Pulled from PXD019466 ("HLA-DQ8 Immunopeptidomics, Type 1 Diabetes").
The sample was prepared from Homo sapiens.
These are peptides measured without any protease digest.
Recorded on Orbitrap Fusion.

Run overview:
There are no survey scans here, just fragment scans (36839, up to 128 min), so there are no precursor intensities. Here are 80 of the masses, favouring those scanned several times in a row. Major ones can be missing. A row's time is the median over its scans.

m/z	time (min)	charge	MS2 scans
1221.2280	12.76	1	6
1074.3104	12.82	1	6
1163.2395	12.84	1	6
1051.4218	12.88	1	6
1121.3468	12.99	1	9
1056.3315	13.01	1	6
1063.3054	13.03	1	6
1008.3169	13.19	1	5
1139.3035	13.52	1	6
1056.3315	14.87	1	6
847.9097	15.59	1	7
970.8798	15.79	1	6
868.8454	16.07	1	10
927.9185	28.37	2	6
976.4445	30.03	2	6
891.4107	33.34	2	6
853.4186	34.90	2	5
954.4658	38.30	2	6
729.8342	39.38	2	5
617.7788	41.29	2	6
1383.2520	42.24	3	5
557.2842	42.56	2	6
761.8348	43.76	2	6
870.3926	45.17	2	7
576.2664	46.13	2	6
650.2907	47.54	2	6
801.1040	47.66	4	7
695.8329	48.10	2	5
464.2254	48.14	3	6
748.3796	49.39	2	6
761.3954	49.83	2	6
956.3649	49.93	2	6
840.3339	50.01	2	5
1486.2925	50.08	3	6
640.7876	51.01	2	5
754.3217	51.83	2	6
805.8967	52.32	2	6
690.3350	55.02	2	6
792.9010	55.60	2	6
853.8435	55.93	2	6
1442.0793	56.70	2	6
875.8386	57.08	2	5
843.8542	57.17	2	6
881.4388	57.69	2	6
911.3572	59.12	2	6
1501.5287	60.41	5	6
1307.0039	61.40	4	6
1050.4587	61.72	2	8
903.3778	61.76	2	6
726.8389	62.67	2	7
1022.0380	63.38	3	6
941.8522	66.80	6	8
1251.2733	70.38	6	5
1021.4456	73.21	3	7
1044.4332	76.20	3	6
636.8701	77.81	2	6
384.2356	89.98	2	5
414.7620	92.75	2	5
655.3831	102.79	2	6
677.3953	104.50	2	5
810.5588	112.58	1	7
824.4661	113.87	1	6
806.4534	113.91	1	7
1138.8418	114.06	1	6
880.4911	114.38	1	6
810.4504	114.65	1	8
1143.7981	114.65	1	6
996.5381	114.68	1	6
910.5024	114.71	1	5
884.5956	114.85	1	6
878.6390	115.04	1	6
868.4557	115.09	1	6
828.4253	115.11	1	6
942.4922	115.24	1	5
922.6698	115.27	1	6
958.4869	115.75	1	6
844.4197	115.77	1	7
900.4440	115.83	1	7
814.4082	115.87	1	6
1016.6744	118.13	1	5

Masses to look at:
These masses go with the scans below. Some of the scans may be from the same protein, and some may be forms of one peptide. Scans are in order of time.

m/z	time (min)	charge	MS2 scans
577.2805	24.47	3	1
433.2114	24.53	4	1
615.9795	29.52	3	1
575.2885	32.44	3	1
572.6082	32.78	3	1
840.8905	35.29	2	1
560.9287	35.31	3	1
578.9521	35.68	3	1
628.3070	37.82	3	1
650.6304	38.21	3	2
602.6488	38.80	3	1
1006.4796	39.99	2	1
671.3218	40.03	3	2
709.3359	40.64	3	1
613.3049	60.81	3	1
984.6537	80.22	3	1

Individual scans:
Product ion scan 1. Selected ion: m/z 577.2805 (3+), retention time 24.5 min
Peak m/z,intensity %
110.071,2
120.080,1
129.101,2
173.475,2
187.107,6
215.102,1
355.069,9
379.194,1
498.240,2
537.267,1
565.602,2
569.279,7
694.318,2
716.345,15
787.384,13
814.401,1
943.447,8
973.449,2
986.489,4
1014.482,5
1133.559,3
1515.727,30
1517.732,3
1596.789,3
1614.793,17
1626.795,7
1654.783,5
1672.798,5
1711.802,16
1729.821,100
Candidate sequences:
* DVKREEGEAFAREHG, 0.99
Explained peaks: immonium H (110.071), immonium F (120.080), a2 (187.107), b2 (215.102), b6++ (379.194), y4 (498.240), y5 (569.279), y12++ (694.318), y6 (716.345), y7 (787.384), b7 (814.401), b8 (943.447), y9 (973.449), a9 (986.489), b9 (1014.482), y13 (1515.727), b13 (1517.732), y14-H2O (1596.789), y14 (1614.793), a14 (1626.795), b14 (1654.783), prec (1729.821)

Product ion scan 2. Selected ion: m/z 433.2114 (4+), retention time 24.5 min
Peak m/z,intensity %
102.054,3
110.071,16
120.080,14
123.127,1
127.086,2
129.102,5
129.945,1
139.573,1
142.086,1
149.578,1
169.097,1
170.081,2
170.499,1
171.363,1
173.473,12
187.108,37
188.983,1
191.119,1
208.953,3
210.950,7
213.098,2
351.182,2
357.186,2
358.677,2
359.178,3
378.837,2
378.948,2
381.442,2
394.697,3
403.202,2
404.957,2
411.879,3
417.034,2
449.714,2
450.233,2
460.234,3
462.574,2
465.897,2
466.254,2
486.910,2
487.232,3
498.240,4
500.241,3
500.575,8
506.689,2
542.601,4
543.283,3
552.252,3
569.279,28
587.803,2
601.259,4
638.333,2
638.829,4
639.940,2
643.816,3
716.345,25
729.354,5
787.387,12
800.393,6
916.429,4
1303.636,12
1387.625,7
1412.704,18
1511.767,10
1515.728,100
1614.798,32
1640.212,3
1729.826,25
The same neutral mass as scan 1, at another charge and at about the same time. Shared peaks include scan 1's y4, y5, y6, y7, y13 and y14.
Candidate sequences:
* DVKREEGEAFAREHG, 0.99
Explained peaks: immonium E (102.054), immonium H (110.071), immonium F (120.080), a2 (187.108), y2 (213.098), internal-ARE (357.186), y6++ (358.677), y8-H2O++ (449.714), y9++ (487.232), y4 (498.240), y5-NH3 (552.252), y5 (569.279), y6 (716.345), y7 (787.387), y8 (916.429), y12 (1387.625), y13 (1515.728), y14 (1614.798), prec (1729.826)

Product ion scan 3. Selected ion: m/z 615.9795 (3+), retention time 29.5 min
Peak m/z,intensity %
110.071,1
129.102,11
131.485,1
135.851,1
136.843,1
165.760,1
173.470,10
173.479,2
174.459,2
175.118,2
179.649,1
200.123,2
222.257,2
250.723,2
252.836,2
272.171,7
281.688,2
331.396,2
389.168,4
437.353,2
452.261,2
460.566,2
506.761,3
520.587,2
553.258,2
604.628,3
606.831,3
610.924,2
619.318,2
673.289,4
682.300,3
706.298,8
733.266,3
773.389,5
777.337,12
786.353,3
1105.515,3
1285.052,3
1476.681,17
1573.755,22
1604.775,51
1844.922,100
Candidate sequences:
* LQKLEEAEKAADESER, 0.90
Explained peaks: y1 (175.118), y7++ (389.168), y10++ (553.258), y12-H2O++ (673.289), y12++ (682.300), y6 (706.298), y7 (777.337), y10 (1105.515), y13 (1476.681), y14 (1604.775)

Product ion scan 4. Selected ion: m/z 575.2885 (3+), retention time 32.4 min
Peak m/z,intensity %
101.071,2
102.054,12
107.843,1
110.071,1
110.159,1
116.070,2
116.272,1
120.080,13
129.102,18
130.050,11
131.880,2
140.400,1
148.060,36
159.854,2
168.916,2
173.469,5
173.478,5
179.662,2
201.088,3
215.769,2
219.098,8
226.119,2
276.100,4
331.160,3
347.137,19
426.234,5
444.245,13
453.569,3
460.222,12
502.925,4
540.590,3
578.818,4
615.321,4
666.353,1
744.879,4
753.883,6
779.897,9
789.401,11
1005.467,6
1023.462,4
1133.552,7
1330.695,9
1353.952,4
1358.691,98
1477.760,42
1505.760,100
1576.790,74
Candidate sequences:
* SDKLKEAETRAEFAE, 0.99
Explained peaks: immonium E (102.054), immonium F (120.080), y1-H2O (130.050), y1 (148.060), y2-H2O (201.088), y2 (219.098), b3 (331.160), b4-H2O (426.234), b4 (444.245), b11++ (615.321), b13-NH3++ (744.879), b14-H2O++ (779.897), y9-H2O (1005.467), y9 (1023.462), a12 (1330.695), b12 (1358.691), a13 (1477.760), b13 (1505.760), b14 (1576.790)

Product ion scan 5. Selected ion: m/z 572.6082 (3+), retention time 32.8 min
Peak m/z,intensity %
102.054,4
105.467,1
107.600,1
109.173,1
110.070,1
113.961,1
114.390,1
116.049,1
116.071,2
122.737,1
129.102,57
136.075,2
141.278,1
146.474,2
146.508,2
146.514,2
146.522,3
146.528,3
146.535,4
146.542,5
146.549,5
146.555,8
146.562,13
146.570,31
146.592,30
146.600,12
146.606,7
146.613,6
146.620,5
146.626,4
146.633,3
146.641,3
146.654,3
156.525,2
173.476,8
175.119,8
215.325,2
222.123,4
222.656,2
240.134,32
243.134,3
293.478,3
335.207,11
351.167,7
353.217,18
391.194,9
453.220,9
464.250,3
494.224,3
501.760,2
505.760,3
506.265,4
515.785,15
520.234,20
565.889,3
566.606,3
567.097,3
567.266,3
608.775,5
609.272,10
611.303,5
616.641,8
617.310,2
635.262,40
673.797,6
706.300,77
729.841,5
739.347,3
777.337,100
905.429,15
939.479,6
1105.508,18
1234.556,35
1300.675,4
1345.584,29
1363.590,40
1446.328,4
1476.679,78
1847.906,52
Compared with scan 3, the neutral mass is about 130.11 Da lighter. Shared peaks include that scan's y1, y6, y7, y10 and y13.
Candidate sequences:
* [-17.0265]-QKLEEAEKAADESER, 0.99
Explained peaks: immonium E (102.054), y1 (175.119), b2-H2O (222.123), b2 (240.134), internal-LE (243.134), b3-H2O (335.207), b3 (353.217), y3 (391.194), y8++ (453.220), b4-H2O (464.250), b9++ (505.760), y4 (520.234), prec-H2O+++ (566.606), y11-H2O++ (608.775), y11-NH3++ (609.272), b5 (611.303), y5 (635.262), y6 (706.300), y13-H2O++ (729.841), y7 (777.337), y8 (905.429), b8 (939.479), y10 (1105.508), y11 (1234.556), y12-H2O (1345.584), y12 (1363.590), y13 (1476.679)

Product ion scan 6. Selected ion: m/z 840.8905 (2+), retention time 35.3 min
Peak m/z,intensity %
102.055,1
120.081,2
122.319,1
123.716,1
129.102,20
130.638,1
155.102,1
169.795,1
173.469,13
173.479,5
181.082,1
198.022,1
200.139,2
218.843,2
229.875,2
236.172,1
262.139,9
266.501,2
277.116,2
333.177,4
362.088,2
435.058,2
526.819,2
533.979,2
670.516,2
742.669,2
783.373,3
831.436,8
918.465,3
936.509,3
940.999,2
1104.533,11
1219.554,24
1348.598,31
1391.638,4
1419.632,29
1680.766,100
Candidate sequences:
* FEIERGVSADDEAKD, 0.99
Explained peaks: immonium E (102.055), immonium F (120.081), internal-AK (200.139), y2 (262.139), b2 (277.116), y3 (333.177), b7 (831.436), b8 (918.465), b10 (1104.533), b11 (1219.554), b12 (1348.598), a13 (1391.638), b13 (1419.632), prec (1680.766)

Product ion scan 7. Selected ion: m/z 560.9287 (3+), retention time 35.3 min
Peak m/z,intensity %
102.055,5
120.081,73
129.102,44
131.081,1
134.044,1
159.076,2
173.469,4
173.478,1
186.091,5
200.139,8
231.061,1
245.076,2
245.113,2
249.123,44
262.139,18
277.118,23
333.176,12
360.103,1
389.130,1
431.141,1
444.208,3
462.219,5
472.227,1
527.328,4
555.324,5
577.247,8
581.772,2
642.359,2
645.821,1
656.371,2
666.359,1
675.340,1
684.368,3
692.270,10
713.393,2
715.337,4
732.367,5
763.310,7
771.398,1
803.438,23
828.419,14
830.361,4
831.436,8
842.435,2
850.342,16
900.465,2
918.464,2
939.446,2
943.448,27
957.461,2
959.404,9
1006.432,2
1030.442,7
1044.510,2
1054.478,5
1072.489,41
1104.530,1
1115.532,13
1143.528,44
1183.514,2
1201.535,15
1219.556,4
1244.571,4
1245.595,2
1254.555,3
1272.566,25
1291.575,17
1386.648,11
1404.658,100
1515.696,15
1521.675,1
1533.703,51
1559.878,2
The same neutral mass as scan 6, at another charge and at about the same time. The peaks in common include scan 6's b2, b7, b8, b10, b11, y2 and y3.
Candidate sequences:
* FEIERGVSADDEAKD, 0.99
Explained peaks: immonium E (102.055), immonium F (120.081), internal-SA-CO (131.081), y1 (134.044), internal-SA (159.076), internal-AK (200.139), internal-DD (231.061), internal-DE (245.076), y2-NH3 (245.113), a2 (249.123), y2 (262.139), b2 (277.118), y3 (333.176), internal-DDE (360.103), internal-SADD (389.130), internal-ADDE (431.141), y4-H2O (444.208), y4 (462.219), y5 (577.247), y11++ (581.772), b5 (675.340), y6 (692.270), b6-NH3 (715.337), b6 (732.367), y7 (763.310), a7 (803.438), b7 (831.436), y8 (850.342), b8-H2O (900.465), b8 (918.464), y10 (1006.432), b10 (1104.530), b11 (1219.556), y12 (1291.575), y13-H2O (1386.648), y13 (1404.658), y14-H2O (1515.696), y14 (1533.703)

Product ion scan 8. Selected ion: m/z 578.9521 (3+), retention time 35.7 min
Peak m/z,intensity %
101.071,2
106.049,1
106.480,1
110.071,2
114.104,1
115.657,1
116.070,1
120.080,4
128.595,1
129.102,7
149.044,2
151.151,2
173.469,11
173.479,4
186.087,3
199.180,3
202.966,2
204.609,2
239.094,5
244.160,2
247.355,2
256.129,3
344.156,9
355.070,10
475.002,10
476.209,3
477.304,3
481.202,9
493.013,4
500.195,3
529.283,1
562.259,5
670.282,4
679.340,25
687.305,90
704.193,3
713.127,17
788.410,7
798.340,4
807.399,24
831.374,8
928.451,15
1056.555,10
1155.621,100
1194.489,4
Candidate sequences:
* EHDVVVQLQPNGERD, 0.90
Explained peaks: immonium Q (101.071), immonium H (110.071), y6++ (344.156), y4 (476.209), b4 (481.202), b5-H2O (562.259), y6-NH3 (670.282), b6 (679.340), y6 (687.305), y7-NH3 (798.340), b7 (807.399), y8 (928.451)

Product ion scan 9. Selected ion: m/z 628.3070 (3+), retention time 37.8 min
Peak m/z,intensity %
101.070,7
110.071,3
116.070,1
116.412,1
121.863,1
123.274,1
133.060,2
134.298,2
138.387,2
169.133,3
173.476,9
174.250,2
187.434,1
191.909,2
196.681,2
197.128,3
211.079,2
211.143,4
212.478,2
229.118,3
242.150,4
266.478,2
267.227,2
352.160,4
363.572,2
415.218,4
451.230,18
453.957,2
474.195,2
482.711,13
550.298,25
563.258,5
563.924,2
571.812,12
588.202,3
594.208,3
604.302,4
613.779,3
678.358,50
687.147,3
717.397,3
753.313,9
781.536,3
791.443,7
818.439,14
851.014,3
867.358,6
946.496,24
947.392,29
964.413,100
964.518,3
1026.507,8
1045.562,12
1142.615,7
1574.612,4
Candidate sequences:
* HDVVVQLQPNGERDYN, 0.99
Explained peaks: immonium Q (101.070), immonium H (110.071), y1 (133.060), internal-QL (242.150), b3 (352.160), b4 (451.230), y8-NH3++ (474.195), y8++ (482.711), b5 (550.298), b6 (678.358), y6 (753.313), b7 (791.443), y7 (867.358), y8-NH3 (947.392), y8 (964.413)

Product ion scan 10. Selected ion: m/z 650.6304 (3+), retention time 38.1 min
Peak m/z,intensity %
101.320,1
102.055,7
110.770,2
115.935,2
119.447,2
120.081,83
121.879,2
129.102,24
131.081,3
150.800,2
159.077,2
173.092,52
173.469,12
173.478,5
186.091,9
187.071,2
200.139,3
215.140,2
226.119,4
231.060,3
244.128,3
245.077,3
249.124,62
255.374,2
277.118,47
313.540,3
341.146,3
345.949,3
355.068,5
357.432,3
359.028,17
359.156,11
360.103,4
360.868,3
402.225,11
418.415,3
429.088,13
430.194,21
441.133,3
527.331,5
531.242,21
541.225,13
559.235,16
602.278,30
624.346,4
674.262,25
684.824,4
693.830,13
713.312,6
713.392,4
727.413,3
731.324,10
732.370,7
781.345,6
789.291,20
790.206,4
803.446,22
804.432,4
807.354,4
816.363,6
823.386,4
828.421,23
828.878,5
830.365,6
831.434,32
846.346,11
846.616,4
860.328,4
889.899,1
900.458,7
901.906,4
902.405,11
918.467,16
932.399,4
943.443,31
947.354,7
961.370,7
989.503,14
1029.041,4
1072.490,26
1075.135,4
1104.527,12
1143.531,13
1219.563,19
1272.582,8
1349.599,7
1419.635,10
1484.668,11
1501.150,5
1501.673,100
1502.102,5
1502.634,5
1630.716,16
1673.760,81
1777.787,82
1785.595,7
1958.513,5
Compared with scan 6, this peptide measures about 269.10 Da heavier. Shared peaks include that scan's b2, b7, b8, b10, b11 and b13. Shifted by that mass: that scan's y2 to 531.242 (y5 here), y3 to 602.278 (y6 here).
Candidate sequences:
* FEIERGVSADDEAKDDPG, 0.99
Explained peaks: immonium E (102.055), immonium F (120.081), internal-SA-CO (131.081), internal-SA (159.077), y2 (173.092), internal-AD (187.071), internal-AK (200.139), internal-DD (231.060), internal-KD (244.128), internal-DE (245.077), a2 (249.124), b2 (277.118), internal-KDD (359.156), internal-DDE (360.103), internal-AKDD (430.194), y5 (531.242), y6 (602.278), y7-H2O (713.312), y7 (731.324), b6 (732.370), y16-NH3++ (828.878), b7 (831.434), y8 (846.346), b8-H2O (900.458), y17++ (901.906), b8 (918.467), y9 (961.370), b9 (989.503), b10 (1104.527), b11 (1219.563), b13 (1419.635), y16 (1673.760), b16 (1777.787)

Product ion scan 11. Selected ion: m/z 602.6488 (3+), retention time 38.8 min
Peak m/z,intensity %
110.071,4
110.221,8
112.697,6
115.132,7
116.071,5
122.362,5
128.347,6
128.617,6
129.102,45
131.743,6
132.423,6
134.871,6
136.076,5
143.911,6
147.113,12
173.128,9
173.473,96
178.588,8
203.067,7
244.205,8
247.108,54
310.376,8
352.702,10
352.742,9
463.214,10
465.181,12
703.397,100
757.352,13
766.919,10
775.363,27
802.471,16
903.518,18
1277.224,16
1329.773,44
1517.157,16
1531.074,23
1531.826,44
Candidate sequences:
* [-17.0265]-QYSDGKLQTVAEKEVK, 0.90
Explained peaks: y1-H2O (129.102), immonium Y (136.076), y1 (147.113), internal-SD (203.067), a2 (247.108), y6 (703.397), b7-H2O (757.352), b7 (775.363), y7 (802.471), y8 (903.518), y12 (1329.773), y14 (1531.826)

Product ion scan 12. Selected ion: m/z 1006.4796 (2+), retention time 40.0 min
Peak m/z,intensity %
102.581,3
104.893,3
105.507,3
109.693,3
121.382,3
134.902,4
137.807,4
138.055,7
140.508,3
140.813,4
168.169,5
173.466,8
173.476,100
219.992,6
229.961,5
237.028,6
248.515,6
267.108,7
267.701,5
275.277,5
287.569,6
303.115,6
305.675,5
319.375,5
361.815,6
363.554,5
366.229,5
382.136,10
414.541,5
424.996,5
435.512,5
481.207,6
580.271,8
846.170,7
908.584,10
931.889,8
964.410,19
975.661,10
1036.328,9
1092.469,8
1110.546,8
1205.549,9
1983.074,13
Against scan 9, this peptide measures about 129.05 Da heavier. The peaks in common include scan 9's y8. Shifted by that mass: that scan's b3 to 481.207 (b4 here), b4 to 580.271 (b5 here).
Candidate sequences:
* EHDVVVQLQPNGERDYN, 0.90
Explained peaks: b2 (267.108), b3 (382.136), b4 (481.207), b5 (580.271), y8 (964.410), y9 (1092.469), y10 (1205.549)

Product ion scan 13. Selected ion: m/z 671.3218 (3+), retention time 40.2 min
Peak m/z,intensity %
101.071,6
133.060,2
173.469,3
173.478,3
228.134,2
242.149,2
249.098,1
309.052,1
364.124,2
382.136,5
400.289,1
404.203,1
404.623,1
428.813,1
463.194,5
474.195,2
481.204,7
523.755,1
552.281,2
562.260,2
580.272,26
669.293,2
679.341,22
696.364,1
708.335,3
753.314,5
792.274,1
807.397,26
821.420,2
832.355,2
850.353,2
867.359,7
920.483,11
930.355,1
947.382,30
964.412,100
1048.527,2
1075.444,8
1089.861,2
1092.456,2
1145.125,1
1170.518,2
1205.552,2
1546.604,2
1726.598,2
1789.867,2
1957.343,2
The same neutral mass as scan 12, at another charge and at about the same time. Recurring here: that scan's b3, b4, b5, y8 and y10.
Candidate sequences:
* EHDVVVQLQPNGERDYN, 0.99
Explained peaks: immonium Q (101.071), y1 (133.060), internal-VQ (228.134), internal-QL (242.149), b2-H2O (249.098), b3-H2O (364.124), b3 (382.136), b7++ (404.203), b4-H2O (463.194), y8-NH3++ (474.195), b4 (481.204), a5 (552.281), b5-H2O (562.260), b5 (580.272), internal-PNGERD (669.293), b6 (679.341), y12-NH3++ (708.335), y6 (753.314), b7 (807.397), y7 (867.359), b8 (920.483), y8-NH3 (947.382), y8 (964.412), y9-NH3 (1075.444), y10 (1205.552)

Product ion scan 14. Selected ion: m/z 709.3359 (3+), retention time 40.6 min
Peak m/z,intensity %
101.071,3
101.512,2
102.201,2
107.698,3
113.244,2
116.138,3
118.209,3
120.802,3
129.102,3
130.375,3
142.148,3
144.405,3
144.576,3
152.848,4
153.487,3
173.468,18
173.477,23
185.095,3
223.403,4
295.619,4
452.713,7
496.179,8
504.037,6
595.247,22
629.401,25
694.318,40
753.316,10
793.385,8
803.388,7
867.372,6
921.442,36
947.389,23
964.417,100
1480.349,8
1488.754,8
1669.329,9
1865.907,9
Against scan 12, this peptide measures about 114.04 Da heavier. Shared peaks include scan 12's y8. Shifted by that mass: scan 12's b3 to 496.179 (b4 here), b4 to 595.247 (b5 here), b5 to 694.318 (b6 here).
Candidate sequences:
* NEHDVVVQLQPNGERDYN, 0.90
Explained peaks: immonium Q (101.071), b8-NH3++ (452.713), b4 (496.179), b5 (595.247), b6 (694.318), y6 (753.316), b7 (793.385), b8 (921.442), y8-NH3 (947.389), y8 (964.417)

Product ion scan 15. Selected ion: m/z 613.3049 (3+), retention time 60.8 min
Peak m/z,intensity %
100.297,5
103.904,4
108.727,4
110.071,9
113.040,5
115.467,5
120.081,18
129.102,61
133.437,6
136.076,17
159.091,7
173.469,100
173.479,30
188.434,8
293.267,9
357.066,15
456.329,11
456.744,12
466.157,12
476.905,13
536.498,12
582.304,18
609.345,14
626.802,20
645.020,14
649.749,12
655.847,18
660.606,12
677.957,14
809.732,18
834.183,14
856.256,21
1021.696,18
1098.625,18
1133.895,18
Candidate sequences: unassigned

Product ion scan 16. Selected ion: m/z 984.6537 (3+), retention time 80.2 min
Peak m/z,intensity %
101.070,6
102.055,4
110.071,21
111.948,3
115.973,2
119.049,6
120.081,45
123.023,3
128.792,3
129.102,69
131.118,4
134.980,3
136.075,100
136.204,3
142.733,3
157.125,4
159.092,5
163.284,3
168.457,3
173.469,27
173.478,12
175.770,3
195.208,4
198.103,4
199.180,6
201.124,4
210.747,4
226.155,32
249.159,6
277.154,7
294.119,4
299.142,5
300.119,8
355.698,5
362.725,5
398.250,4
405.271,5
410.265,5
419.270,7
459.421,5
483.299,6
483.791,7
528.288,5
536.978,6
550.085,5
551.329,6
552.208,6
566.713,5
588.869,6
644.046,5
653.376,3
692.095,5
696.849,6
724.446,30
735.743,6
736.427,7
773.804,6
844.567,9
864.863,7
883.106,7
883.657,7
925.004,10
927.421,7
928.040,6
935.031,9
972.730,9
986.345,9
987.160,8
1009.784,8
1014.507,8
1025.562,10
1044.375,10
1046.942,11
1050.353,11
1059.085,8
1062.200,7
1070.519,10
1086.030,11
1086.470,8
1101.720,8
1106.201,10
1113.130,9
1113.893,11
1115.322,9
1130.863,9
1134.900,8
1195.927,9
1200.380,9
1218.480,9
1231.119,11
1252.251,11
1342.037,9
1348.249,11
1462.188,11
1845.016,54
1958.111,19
Candidate sequences: unknown

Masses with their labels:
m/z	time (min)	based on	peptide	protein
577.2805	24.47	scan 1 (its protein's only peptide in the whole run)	DVKREEGEAFAREHG	RAB2B (rests on one peptide)
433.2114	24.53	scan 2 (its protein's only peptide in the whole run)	DVKREEGEAFAREHG	RAB2B (rests on one peptide)
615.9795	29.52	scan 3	LQKLEEAEKAADESER	TPM4 (or a close relative)
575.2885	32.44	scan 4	SDKLKEAETRAEFAE	TPM4 (or a close relative)
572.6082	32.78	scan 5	[-17.0265]-QKLEEAEKAADESER	TPM4 (or a close relative)
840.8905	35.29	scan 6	FEIERGVSADDEAKD	NPNT
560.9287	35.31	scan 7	FEIERGVSADDEAKD	NPNT
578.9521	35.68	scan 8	EHDVVVQLQPNGERD	RNF13
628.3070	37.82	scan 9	HDVVVQLQPNGERDYN	RNF13
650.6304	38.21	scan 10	FEIERGVSADDEAKDDPG	NPNT
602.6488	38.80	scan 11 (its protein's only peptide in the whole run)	[-17.0265]-QYSDGKLQTVAEKEVK	DDB1 (rests on one peptide)
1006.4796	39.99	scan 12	EHDVVVQLQPNGERDYN	RNF13
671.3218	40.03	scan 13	EHDVVVQLQPNGERDYN	RNF13
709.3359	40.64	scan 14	NEHDVVVQLQPNGERDYN	RNF13
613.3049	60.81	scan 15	unassigned	-
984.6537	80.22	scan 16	unassigned	-

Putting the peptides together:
- Scans 3, 4 and 5: 3 peptides of Tropomyosin alpha-4 chain (TPM4, P67936). These scans cover residues 74-89 and 193-207 of its 248 residues. Each could also come from a close relative.
- Scans 6, 7 and 10: 2 peptides of Nephronectin (NPNT, Q6UXI9). These scans cover residues 399-416 of its 565 residues.
- Scans 8, 9, 12, 13 and 14: 4 peptides of E3 ubiquitin-protein ligase RNF13 (RNF13, O43567). These scans cover residues 359-376 of its 381 residues.